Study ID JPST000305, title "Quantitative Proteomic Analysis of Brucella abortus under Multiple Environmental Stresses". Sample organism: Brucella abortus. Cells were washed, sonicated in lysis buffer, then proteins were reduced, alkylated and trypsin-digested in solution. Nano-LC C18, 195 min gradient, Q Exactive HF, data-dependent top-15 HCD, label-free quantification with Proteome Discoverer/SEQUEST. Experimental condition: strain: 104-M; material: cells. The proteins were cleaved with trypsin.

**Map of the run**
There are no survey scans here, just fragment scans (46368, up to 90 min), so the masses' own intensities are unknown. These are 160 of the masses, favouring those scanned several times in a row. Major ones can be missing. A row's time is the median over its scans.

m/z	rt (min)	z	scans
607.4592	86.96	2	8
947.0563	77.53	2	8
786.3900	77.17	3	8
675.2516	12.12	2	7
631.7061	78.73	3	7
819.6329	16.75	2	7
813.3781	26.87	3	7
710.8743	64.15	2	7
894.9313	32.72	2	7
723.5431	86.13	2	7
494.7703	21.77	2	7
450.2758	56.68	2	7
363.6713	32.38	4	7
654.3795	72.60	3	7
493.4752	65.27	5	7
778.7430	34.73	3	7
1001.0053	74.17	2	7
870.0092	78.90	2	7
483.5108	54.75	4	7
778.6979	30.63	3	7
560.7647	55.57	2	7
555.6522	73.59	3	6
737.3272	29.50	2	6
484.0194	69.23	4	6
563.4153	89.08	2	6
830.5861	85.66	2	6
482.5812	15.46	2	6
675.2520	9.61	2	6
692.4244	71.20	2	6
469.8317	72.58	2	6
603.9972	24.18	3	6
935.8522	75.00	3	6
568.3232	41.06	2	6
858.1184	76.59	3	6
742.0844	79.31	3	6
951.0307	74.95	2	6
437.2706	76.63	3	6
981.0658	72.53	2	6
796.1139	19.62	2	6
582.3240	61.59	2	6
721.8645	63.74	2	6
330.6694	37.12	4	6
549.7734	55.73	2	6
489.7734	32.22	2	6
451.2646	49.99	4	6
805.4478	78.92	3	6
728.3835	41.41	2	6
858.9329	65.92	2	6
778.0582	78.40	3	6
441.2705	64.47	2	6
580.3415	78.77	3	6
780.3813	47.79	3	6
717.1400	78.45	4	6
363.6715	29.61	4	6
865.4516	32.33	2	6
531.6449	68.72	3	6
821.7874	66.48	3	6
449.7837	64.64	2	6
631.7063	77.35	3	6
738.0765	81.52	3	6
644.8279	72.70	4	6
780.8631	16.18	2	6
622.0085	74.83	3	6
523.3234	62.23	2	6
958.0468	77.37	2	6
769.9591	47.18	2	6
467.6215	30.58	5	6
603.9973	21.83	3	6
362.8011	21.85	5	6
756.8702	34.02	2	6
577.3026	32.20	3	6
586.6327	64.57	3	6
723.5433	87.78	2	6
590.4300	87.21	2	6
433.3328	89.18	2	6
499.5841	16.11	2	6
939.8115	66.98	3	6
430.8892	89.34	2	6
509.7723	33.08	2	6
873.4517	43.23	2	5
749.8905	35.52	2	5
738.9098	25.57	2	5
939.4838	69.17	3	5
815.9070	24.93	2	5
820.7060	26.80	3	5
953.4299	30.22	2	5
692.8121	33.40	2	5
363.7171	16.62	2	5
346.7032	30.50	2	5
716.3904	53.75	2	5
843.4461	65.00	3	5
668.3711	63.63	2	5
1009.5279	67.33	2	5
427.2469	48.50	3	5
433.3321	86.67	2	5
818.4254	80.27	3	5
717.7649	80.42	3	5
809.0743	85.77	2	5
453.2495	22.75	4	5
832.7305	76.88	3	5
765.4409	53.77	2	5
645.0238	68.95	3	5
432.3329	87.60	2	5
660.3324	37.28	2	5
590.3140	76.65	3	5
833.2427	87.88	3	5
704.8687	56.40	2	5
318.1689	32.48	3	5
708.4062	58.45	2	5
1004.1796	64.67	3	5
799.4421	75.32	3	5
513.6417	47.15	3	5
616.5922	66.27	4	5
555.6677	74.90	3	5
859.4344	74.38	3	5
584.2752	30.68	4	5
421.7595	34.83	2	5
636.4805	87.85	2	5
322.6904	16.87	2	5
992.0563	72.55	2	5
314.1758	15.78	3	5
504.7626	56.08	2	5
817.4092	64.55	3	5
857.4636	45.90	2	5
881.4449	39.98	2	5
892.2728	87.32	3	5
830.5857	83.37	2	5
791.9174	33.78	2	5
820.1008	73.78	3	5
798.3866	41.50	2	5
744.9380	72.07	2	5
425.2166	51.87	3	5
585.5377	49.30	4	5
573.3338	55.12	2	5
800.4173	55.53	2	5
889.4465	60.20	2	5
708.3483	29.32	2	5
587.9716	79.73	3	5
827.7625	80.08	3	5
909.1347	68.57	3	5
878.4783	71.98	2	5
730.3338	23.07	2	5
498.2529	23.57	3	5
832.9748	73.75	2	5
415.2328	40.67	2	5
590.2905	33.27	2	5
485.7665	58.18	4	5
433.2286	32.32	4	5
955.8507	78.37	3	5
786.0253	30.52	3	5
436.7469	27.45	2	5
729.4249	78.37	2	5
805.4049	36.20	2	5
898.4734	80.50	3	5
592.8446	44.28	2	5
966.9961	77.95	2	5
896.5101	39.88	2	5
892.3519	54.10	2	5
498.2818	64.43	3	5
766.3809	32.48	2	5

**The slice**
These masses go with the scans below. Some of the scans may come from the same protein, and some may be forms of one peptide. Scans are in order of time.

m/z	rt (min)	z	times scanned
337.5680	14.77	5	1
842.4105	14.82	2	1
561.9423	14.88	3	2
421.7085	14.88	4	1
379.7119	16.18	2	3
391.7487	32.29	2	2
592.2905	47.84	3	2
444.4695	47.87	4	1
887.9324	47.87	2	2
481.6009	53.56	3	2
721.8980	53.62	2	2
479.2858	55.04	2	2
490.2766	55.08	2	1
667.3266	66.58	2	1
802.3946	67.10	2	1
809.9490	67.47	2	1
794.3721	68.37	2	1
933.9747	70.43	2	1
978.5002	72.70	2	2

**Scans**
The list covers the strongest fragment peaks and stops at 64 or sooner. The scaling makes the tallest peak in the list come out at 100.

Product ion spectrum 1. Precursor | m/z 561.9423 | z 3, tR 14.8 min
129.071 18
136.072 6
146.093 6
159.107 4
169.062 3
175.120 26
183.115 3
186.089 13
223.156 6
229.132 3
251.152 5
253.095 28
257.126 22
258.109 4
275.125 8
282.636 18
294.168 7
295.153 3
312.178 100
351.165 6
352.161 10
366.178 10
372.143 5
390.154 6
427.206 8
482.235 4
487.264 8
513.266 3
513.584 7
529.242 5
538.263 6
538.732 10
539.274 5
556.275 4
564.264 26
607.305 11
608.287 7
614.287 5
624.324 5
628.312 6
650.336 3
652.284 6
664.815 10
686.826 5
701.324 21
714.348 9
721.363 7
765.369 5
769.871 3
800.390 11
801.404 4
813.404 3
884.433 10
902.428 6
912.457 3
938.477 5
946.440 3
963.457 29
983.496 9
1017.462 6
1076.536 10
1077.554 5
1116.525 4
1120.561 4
Proposed sequence: AGQVDHIYVHHDHR, 0.99
Assigned peaks: y1 at 175.120, internal-GQ at 186.089, internal-HI-CO at 223.156, a3 at 229.132, internal-HI at 251.152, internal-DH at 253.095, b3 at 257.126, internal-HH at 275.125, y4++ at 282.636, y2-H2O at 294.168, y2-NH3 at 295.153, y2 at 312.178, y5++ at 351.165, internal-VDH at 352.161, internal-DHI at 366.178, internal-HHD at 390.154, y3 at 427.206, y7++ at 482.235, internal-DHIY at 529.242, y13+++ at 538.263, prec-NH3+++ at 556.275, y4 at 564.264, y9++ at 607.305, b6 at 608.287, y10++ at 664.815, b12++ at 686.826, y5 at 701.324, y11++ at 714.348, b7 at 721.363, y12-NH3++ at 769.871, y6 at 800.390, b8 at 884.433, y7-NH3 at 946.440, y7 at 963.457, b9 at 983.496, y8 at 1076.536, b10 at 1120.561

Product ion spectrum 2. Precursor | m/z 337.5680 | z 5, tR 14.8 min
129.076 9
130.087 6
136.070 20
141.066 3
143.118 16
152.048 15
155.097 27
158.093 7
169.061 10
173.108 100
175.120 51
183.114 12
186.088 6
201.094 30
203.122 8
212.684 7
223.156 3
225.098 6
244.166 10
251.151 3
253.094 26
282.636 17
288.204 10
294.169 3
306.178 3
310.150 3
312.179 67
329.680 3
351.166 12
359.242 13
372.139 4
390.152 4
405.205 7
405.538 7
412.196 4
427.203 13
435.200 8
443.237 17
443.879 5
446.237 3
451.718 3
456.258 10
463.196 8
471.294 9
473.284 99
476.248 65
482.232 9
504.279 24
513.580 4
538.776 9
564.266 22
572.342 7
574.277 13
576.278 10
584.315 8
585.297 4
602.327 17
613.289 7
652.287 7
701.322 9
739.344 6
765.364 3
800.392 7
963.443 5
The same neutral mass as scan 1, in a different charge state and at about the same time. Shared peaks include that scan's y2, y3, y4, y4++, y5, y5++, y6 and y7++.
Proposed sequence: AGQVDHIYVHHDHR, 0.99
Assigned peaks: y1-NH3 at 158.093, y1 at 175.120, y4++ at 282.636, y2-H2O at 294.169, y2 at 312.179, y5++ at 351.166, internal-HHD at 390.152, y9+++ at 405.205, y9+++ M+1 at 405.538, y3 at 427.203, y7++ at 482.232, y8++ at 538.776, y4 at 564.266, y5 at 701.322, y6 at 800.392

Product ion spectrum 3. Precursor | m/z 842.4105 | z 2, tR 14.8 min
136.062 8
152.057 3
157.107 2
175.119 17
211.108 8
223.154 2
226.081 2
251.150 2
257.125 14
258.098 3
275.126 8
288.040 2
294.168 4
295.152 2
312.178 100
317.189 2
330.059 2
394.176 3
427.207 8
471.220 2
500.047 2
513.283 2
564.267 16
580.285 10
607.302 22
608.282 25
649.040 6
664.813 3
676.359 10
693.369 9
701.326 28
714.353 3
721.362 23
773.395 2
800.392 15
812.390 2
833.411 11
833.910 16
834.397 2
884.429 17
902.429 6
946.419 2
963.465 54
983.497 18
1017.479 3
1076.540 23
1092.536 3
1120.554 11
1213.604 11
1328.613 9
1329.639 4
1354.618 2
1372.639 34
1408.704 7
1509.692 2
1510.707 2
Same neutral mass as scan 1, in a different charge state and at about the same time. Recurring here: that scan's y4, y5, y6, y7, y8, y9++, y10++ and y11++.
Proposed sequence: AGQVDHIYVHHDHR, 0.99
Assigned peaks: y1-H2O at 157.107, y1 at 175.119, internal-HI-CO at 223.154, internal-HI at 251.150, b3 at 257.125, internal-HH at 275.126, y2-H2O at 294.168, y2-NH3 at 295.152, y2 at 312.178, y3 at 427.207, b5 at 471.220, internal-HIYV at 513.283, y4 at 564.267, a6 at 580.285, y9++ at 607.302, b6 at 608.282, y10++ at 664.813, a7 at 693.369, y5 at 701.326, y11++ at 714.353, b7 at 721.362, y6 at 800.392, prec-H2O++ at 833.411, prec-H2O++ M+1 at 833.910, b8 at 884.429, y7-NH3 at 946.419, y7 at 963.465, b9 at 983.497, y8 at 1076.540, b10 at 1120.554, y9 at 1213.604, y10 at 1328.613, b12-H2O at 1354.618, b12 at 1372.639, b13 at 1509.692, b13 M+1 at 1510.707

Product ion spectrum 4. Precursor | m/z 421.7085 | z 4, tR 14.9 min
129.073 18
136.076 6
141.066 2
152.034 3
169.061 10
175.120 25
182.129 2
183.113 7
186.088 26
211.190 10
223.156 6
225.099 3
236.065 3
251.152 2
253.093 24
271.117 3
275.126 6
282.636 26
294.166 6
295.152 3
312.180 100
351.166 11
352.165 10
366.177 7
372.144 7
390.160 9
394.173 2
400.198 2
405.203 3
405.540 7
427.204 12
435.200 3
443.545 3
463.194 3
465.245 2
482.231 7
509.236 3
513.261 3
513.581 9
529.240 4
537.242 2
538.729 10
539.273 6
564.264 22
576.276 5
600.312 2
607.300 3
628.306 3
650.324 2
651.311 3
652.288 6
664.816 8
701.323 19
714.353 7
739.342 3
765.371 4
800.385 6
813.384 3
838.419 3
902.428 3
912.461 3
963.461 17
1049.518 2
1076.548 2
Same neutral mass as scan 1, at another charge and at about the same time. The peaks in common include that scan's y5++, y6, y7, y7++, y8, y9++, y10++ and y11++.
Proposed sequence: AGQVDHIYVHHDHR, 0.99
Assigned peaks: imm Y at 136.076, y1 at 175.120, internal-GQ at 186.088, internal-HI-CO at 223.156, internal-DH-CO at 225.099, internal-HI at 251.152, internal-DH at 253.093, internal-HH at 275.126, y4++ at 282.636, y2-H2O at 294.166, y2-NH3 at 295.152, y2 at 312.180, y5++ at 351.166, internal-VDH at 352.165, internal-DHI at 366.177, internal-YVH at 400.198, y9+++ at 405.203, y3 at 427.204, y10+++ at 443.545, internal-VDHI at 465.245, y7++ at 482.231, internal-DHIY at 529.240, y4 at 564.264, y9++ at 607.300, y10++ at 664.816, y5 at 701.323, y11++ at 714.353, y6 at 800.385, y7 at 963.461, y8 at 1076.548

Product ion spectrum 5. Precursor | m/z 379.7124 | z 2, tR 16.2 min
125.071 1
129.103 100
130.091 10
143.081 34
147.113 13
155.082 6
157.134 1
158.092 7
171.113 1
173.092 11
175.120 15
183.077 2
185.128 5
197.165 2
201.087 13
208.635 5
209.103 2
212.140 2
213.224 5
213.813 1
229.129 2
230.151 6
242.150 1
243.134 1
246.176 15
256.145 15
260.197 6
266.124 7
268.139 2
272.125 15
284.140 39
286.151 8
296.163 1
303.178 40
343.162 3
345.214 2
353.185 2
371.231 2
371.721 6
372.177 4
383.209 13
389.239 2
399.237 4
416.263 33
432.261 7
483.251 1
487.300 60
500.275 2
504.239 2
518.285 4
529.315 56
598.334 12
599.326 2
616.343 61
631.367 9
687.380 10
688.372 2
Proposed sequence: AAEALGAR, 0.99
Assigned peaks: b2-H2O at 125.071, b2 at 143.081, internal-AL-CO at 157.134, y1-NH3 at 158.092, internal-LG at 171.113, internal-AE-CO at 173.092, y1 at 175.120, internal-AE-H2O at 183.077, internal-AL at 185.128, internal-AE at 201.087, y4++ at 208.635, y2-NH3 at 229.129, internal-ALG at 242.150, b3 at 272.125, y3-NH3 at 286.151, y3 at 303.178, b4 at 343.162, y4-NH3 at 399.237, y4 at 416.263, y5 at 487.300, y6-H2O at 598.334, y6 at 616.343, y7 at 687.380

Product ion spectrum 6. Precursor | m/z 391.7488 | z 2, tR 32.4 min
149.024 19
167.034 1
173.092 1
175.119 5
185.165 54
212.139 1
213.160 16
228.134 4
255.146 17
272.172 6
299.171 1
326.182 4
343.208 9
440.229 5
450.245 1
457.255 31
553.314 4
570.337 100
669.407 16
Proposed sequence: LVLNAPR, 0.99
Assigned peaks: y1 at 175.119, a2 at 185.165, b2 at 213.160, internal-LN at 228.134, y2-NH3 at 255.146, y2 at 272.172, internal-LNA at 299.171, y3-NH3 at 326.182, y3 at 343.208, y4-NH3 at 440.229, y4 at 457.255, y5-NH3 at 553.314, y5 at 570.337, y6 at 669.407

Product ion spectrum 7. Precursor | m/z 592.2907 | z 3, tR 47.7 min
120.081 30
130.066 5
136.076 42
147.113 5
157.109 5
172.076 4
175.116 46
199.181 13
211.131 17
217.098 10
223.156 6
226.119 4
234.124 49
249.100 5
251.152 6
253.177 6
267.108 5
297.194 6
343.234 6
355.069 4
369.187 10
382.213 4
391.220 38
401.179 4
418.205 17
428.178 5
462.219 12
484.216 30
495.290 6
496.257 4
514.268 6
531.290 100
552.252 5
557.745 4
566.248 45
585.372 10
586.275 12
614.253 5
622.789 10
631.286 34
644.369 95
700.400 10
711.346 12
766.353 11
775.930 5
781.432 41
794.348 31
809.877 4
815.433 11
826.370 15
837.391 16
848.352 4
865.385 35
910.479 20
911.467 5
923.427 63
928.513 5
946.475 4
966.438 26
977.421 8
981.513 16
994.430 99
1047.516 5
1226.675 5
Proposed sequence: RPDDFYAEHLLQDR, 0.99
Assigned peaks: imm F at 120.081, imm Y at 136.076, y1-H2O at 157.109, internal-HL-CO at 223.156, internal-EH-H2O at 249.100, internal-HL at 251.152, internal-EH at 267.108, b3 at 369.187, y6-H2O++ at 382.213, y6++ at 391.220, y3-NH3 at 401.179, y3 at 418.205, b4 at 484.216, y4-NH3 at 514.268, y4 at 531.290, b9++ at 566.248, b5-NH3 at 614.253, b10++ at 622.789, b5 at 631.286, y5 at 644.369, a6 at 766.353, y6 at 781.432, b6 at 794.348, y13++ at 809.877, a7 at 837.391, b7-NH3 at 848.352, b7 at 865.385, y7 at 910.479, a8 at 966.438, y8 at 981.513, b8 at 994.430

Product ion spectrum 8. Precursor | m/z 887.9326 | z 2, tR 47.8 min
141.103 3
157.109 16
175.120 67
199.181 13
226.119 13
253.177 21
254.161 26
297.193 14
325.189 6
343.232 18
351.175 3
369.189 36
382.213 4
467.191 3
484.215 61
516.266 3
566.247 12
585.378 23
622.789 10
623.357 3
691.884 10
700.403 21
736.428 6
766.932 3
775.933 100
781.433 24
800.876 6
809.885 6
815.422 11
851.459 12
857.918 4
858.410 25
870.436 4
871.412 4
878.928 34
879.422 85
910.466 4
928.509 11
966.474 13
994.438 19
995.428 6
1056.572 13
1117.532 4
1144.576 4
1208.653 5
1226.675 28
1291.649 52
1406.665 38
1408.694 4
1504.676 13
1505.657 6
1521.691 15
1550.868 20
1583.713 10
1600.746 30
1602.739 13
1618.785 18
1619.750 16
Same neutral mass as scan 7, in a different charge state and at about the same time. Shared peaks include that scan's b3, b4, b8, b9++, b10++, y6, y7 and y13++.
Proposed sequence: RPDDFYAEHLLQDR, 0.99
Assigned peaks: y1-H2O at 157.109, y1 at 175.120, b2 at 254.161, b3-H2O at 351.175, b3 at 369.189, b4-NH3 at 467.191, b4 at 484.215, b9++ at 566.247, b10++ at 622.789, y6 at 781.433, b13++ at 800.876, y13++ at 809.885, prec-H2O++ at 878.928, prec-NH3++ at 879.422, y7 at 910.466, b8 at 994.438, y9 at 1144.576, y10 at 1291.649, y11 at 1406.665, y12-NH3 at 1504.676, y12 at 1521.691, b13-NH3 at 1583.713, b13 at 1600.746

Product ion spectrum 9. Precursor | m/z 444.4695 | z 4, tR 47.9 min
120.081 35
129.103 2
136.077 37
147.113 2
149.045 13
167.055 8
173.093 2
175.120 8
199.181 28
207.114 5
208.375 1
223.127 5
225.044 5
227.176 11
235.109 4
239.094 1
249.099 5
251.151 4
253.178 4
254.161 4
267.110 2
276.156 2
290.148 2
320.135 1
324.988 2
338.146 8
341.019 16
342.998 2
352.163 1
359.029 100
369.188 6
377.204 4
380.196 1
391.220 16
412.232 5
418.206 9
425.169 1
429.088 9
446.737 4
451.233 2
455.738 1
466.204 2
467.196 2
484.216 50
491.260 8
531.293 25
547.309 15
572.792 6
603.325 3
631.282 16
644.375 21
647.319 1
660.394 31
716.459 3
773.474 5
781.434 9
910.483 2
The same neutral mass as scan 7, at another charge and at about the same time. Shared peaks include that scan's b4, b5, y3, y4, y5, y6, y6++ and y7.
Proposed sequence: RPDDFYAEHLLQDR, 0.99
Assigned peaks: imm F at 120.081, imm Y at 136.077, y1 at 175.120, internal-LL-CO at 199.181, internal-YA-CO at 207.114, internal-LL at 227.176, internal-YA at 235.109, internal-EH-H2O at 249.099, internal-HL at 251.151, b2 at 254.161, internal-EH at 267.110, y2 at 290.148, internal-AEH-H2O at 320.135, internal-AEH at 338.146, b3-NH3 at 352.163, b3 at 369.188, internal-EHL at 380.196, y6++ at 391.220, y3 at 418.206, y7-H2O++ at 446.737, internal-AEHL at 451.233, y7++ at 455.738, b4-H2O at 466.204, b4-NH3 at 467.196, b4 at 484.216, y8++ at 491.260, y4 at 531.293, y9++ at 572.792, b5 at 631.282, y5 at 644.375, y6 at 781.434, y7 at 910.483

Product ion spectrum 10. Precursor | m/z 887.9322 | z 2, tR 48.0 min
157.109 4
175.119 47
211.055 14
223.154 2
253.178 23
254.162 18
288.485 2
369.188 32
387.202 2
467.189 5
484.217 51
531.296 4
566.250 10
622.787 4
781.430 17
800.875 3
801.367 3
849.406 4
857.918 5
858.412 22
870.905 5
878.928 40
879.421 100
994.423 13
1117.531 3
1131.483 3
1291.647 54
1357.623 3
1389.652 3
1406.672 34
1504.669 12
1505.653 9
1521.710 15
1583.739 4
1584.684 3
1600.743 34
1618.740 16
Same neutral mass as scan 7, at another charge and at about the same time. The peaks in common include that scan's b3, b4, b8, b9++, b10++, y4 and y6.
Proposed sequence: RPDDFYAEHLLQDR, 0.99
Assigned peaks: y1-H2O at 157.109, y1 at 175.119, b2 at 254.162, b3 at 369.188, b4-NH3 at 467.189, b4 at 484.217, y4 at 531.296, b9++ at 566.250, b10++ at 622.787, y6 at 781.430, b13++ at 800.875, y13-NH3++ at 801.367, prec-H2O++ at 878.928, prec-NH3++ at 879.421, b8 at 994.423, b9 at 1131.483, y10 at 1291.647, y11-NH3 at 1389.652, y11 at 1406.672, y12-NH3 at 1504.669, y12 at 1521.710, b13-NH3 at 1583.739, b13 at 1600.743, y13 at 1618.740

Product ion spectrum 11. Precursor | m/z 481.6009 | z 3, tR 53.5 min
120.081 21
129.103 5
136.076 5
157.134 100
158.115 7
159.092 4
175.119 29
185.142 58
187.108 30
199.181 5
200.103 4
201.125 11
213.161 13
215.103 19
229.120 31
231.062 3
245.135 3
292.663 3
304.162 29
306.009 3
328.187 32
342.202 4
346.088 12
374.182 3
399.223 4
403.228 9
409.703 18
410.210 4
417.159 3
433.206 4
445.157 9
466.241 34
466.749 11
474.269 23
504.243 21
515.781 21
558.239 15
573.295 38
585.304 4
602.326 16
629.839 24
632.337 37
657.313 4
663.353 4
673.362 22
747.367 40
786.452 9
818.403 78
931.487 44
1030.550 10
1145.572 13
Proposed sequence: ALIDVLADKAEER, 0.99
Assigned peaks: a2 at 157.134, y1 at 175.119, internal-DV-CO at 187.108, internal-ID-CO at 201.125, internal-VL at 213.161, internal-DV at 215.103, internal-ID at 229.120, y2 at 304.162, internal-IDV at 328.187, internal-LID at 342.202, y6++ at 374.182, internal-DVLA at 399.223, y7++ at 409.703, y3 at 433.206, y8++ at 466.241, y4 at 504.243, y9++ at 515.781, y10++ at 573.295, y11++ at 629.839, y5 at 632.337, y6 at 747.367, y7 at 818.403, y8 at 931.487, y9 at 1030.550, y10 at 1145.572

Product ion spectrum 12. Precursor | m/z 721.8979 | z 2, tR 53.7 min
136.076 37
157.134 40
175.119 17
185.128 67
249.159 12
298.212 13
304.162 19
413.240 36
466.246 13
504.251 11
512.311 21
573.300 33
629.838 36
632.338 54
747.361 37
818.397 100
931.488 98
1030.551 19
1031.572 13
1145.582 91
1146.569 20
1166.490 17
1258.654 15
Same neutral mass as scan 11, at another charge and at about the same time. Recurring here: scan 11's y6, y7, y8, y8++, y9, y10, y10++ and y11++.
Proposed sequence: ALIDVLADKAEER, 0.99
Assigned peaks: a2 at 157.134, y1 at 175.119, b2 at 185.128, b3 at 298.212, y2 at 304.162, b4 at 413.240, y8++ at 466.246, b5 at 512.311, y10++ at 573.300, y11++ at 629.838, y5 at 632.338, y6 at 747.361, y7 at 818.397, y8 at 931.488, y9 at 1030.551, y10 at 1145.582, y11 at 1258.654

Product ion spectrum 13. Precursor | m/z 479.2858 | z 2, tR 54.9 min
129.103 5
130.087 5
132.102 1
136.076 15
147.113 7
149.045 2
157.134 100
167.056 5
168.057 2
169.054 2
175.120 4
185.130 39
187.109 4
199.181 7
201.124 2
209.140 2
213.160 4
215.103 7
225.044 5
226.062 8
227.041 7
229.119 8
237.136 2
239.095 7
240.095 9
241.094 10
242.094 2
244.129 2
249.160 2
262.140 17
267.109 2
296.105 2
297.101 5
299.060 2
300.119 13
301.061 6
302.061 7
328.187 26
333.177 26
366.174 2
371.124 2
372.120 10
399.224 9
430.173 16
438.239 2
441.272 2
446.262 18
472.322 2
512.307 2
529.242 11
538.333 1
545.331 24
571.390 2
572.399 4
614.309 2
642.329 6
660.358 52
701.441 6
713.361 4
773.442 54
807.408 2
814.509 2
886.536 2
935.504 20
Relative to scan 11, the neutral mass is about 485.22 Da lighter. Moved by the same mass: scan 11's y5 to 147.113 (y1 here), y6 to 262.140 (y2 here), y7 to 333.177 (y3 here), y8 to 446.262 (y4 here), y9 to 545.331 (y5 here).
Proposed sequence: ALIDVLADK, 0.99
Assigned peaks: y1-H2O at 129.103, y1-NH3 at 130.087, y1 at 147.113, a2 at 157.134, b2 at 185.130, internal-DV-CO at 187.109, internal-ID-CO at 201.124, internal-VL at 213.160, internal-DV at 215.103, internal-ID at 229.119, y2-H2O at 244.129, y2 at 262.140, internal-IDV at 328.187, y3 at 333.177, internal-DVLA at 399.224, internal-LIDV at 441.272, y4 at 446.262, b5 at 512.307, y5 at 545.331, y6 at 660.358, y7 at 773.442

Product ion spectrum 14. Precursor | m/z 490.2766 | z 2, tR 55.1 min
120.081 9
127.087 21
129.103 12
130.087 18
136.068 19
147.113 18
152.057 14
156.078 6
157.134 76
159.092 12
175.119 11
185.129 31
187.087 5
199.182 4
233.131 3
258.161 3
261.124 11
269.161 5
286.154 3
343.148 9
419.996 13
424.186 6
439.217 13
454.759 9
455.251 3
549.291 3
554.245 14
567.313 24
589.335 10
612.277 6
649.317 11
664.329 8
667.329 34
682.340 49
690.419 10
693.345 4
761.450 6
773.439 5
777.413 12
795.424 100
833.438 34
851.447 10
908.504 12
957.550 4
Against scan 13, this peptide measures about 21.98 Da heavier. Shared peaks include that scan's b2 and y1. Moved by the same mass: that scan's y5 to 567.313, y6 to 682.340, y7 to 795.424.
Proposed sequence: ALIDVLADK + a sodium ion in place of a proton (+21.982 Da) (site open), 0.90
Assigned peaks: y1-H2O at 129.103, y1-NH3 at 130.087, y1 at 147.113, a2 at 157.134, b2 at 185.129, y8++ at 454.759, y5 at 567.313, y6-H2O at 664.329, y6 at 682.340, y7-H2O at 777.413, y7 at 795.424, b8 at 833.438, y8 at 908.504

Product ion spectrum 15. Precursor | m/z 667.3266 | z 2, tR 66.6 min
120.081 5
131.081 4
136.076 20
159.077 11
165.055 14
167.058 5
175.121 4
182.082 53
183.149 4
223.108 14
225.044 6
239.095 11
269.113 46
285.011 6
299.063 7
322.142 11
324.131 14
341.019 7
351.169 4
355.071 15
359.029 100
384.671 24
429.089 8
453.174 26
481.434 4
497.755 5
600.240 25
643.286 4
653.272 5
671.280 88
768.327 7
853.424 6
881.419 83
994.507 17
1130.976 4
Proposed sequence: DAHEFAPLLASY, 0.99
Assigned peaks: imm F at 120.081, imm Y at 136.076, a2 at 159.077, y1 at 182.082, y2 at 269.113, y3-H2O at 322.142, b3 at 324.131, b7++ at 384.671, b4 at 453.174, b9++ at 497.755, b5 at 600.240, a6 at 643.286, b6-H2O at 653.272, b6 at 671.280, b7 at 768.327, a8 at 853.424, b8 at 881.419, b9 at 994.507

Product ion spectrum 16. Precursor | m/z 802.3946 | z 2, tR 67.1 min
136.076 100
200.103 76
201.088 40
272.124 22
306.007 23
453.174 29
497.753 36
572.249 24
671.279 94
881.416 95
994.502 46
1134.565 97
Relative to scan 15, this peptide measures about 270.14 Da heavier. The peaks in common include that scan's b4, b6, b8, b9 and b9++.
Proposed sequence: DAHEFAPLLASYAQA, 0.90
Assigned peaks: imm Y at 136.076, y2-H2O at 200.103, y2-NH3 at 201.088, y3-NH3 at 272.124, b4 at 453.174, b9++ at 497.753, b6 at 671.279, b8 at 881.416, b9 at 994.502, b11-H2O at 1134.565

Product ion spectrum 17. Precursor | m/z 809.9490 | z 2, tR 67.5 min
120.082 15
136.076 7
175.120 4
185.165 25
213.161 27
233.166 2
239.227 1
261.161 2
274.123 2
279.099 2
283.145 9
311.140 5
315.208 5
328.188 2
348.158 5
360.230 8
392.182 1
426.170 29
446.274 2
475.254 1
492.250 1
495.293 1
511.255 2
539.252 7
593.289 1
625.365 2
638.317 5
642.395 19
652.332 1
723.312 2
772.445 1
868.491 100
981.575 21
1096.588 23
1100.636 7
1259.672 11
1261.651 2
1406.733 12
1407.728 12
Proposed sequence: VIFYDLPEPVTGLR, 0.99
Assigned peaks: imm F at 120.082, imm Y at 136.076, y1 at 175.120, a2 at 185.165, b2 at 213.161, internal-IF-CO at 233.166, internal-IF at 261.161, internal-YD at 279.099, internal-FY-CO at 283.145, internal-FY at 311.140, b3 at 360.230, internal-YDL at 392.182, internal-FYD at 426.170, y4 at 446.274, internal-IFYD at 539.252, y6-NH3 at 625.365, b5 at 638.317, y6 at 642.395, y8 at 868.491, y9 at 981.575, y11 at 1259.672, y12 at 1406.733, y12 M+1 at 1407.728

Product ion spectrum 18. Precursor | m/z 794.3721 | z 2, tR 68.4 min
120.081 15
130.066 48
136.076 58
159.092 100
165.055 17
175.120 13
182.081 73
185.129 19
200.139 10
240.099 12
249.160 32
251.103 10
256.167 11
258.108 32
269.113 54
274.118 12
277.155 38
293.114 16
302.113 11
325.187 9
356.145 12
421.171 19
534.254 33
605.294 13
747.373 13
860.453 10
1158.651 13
Proposed sequence: LYEQIAAAADWSSY, 0.90
Assigned peaks: imm Y at 136.076, imm W at 159.092, y1 at 182.081, internal-IA at 185.129, internal-EQ-H2O at 240.099, a2 at 249.160, y2-H2O at 251.103, internal-IAA at 256.167, internal-EQ at 258.108, y2 at 269.113, internal-WS at 274.118, b2 at 277.155, internal-YE at 293.114, internal-DW at 302.113, y3 at 356.145, internal-YEQ at 421.171, b4 at 534.254, b8 at 860.453

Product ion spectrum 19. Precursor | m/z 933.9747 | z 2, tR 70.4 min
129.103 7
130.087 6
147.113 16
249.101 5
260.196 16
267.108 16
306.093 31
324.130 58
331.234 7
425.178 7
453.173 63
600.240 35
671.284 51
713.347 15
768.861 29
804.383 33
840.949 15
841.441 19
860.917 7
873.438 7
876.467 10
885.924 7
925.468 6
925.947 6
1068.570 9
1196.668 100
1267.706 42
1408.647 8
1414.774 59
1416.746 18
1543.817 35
Proposed sequence: no peptide assigned

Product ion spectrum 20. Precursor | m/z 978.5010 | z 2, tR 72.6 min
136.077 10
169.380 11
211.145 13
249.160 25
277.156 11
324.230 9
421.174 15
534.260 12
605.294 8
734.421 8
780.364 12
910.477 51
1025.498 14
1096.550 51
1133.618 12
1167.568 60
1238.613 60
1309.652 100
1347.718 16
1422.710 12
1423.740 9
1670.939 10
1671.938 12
Proposed sequence: LYEQIAAAADWSSYVIR, 0.99
Assigned peaks: imm Y at 136.077, a2 at 249.160, b2 at 277.156, internal-YEQ at 421.174, b4 at 534.260, y7 at 910.477, y8 at 1025.498, y9 at 1096.550, y10 at 1167.568, y11 at 1238.613, y12 at 1309.652, y13 at 1422.710

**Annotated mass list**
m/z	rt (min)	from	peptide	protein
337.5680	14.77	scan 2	AGQVDHIYVHHDHR	Acetyltransferase, GNAT family (Q57AZ1)
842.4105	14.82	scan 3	AGQVDHIYVHHDHR	Acetyltransferase, GNAT family (Q57AZ1)
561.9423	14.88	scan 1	AGQVDHIYVHHDHR	Acetyltransferase, GNAT family (Q57AZ1)
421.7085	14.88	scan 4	AGQVDHIYVHHDHR	Acetyltransferase, GNAT family (Q57AZ1)
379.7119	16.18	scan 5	AAEALGAR	Acetyltransferase, GNAT family (Q57AZ1)
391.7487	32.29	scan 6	LVLNAPR	Acetyltransferase, GNAT family (Q57AZ1)
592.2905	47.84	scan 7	RPDDFYAEHLLQDR	Acetyltransferase, GNAT family (Q57AZ1)
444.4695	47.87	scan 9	RPDDFYAEHLLQDR	Acetyltransferase, GNAT family (Q57AZ1)
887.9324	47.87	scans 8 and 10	RPDDFYAEHLLQDR	Acetyltransferase, GNAT family (Q57AZ1)
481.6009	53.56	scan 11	ALIDVLADKAEER	Acetyltransferase, GNAT family (Q57AZ1)
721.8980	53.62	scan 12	ALIDVLADKAEER	Acetyltransferase, GNAT family (Q57AZ1)
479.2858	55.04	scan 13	ALIDVLADK	Acetyltransferase, GNAT family (Q57AZ1)
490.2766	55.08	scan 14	ALIDVLADK and a sodium ion in place of a proton (+21.982 Da), position not fixed by the fragments	Acetyltransferase, GNAT family (Q57AZ1)
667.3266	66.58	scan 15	DAHEFAPLLASY	Acetyltransferase, GNAT family (Q57AZ1)
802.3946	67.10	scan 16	DAHEFAPLLASYAQA	Acetyltransferase, GNAT family (Q57AZ1)
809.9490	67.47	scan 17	VIFYDLPEPVTGLR	Acetyltransferase, GNAT family (Q57AZ1)
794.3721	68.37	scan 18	LYEQIAAAADWSSY	Acetyltransferase, GNAT family (Q57AZ1)
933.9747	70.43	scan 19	not assigned	-
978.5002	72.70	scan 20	LYEQIAAAADWSSYVIR	Acetyltransferase, GNAT family (Q57AZ1)

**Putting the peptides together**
- Scans 1, 2, 3, 4, 5, 6, 7, 8, 9, 10, 11, 12, 13, 14, 15, 16, 17, 18 and 20: 11 peptides of Acetyltransferase, GNAT family (BruAb1_1881, Q57AZ1). These scans cover residues 16-30, 38-59, 68-95, 102-114, 119-125 and 133-149 of its 152 residues.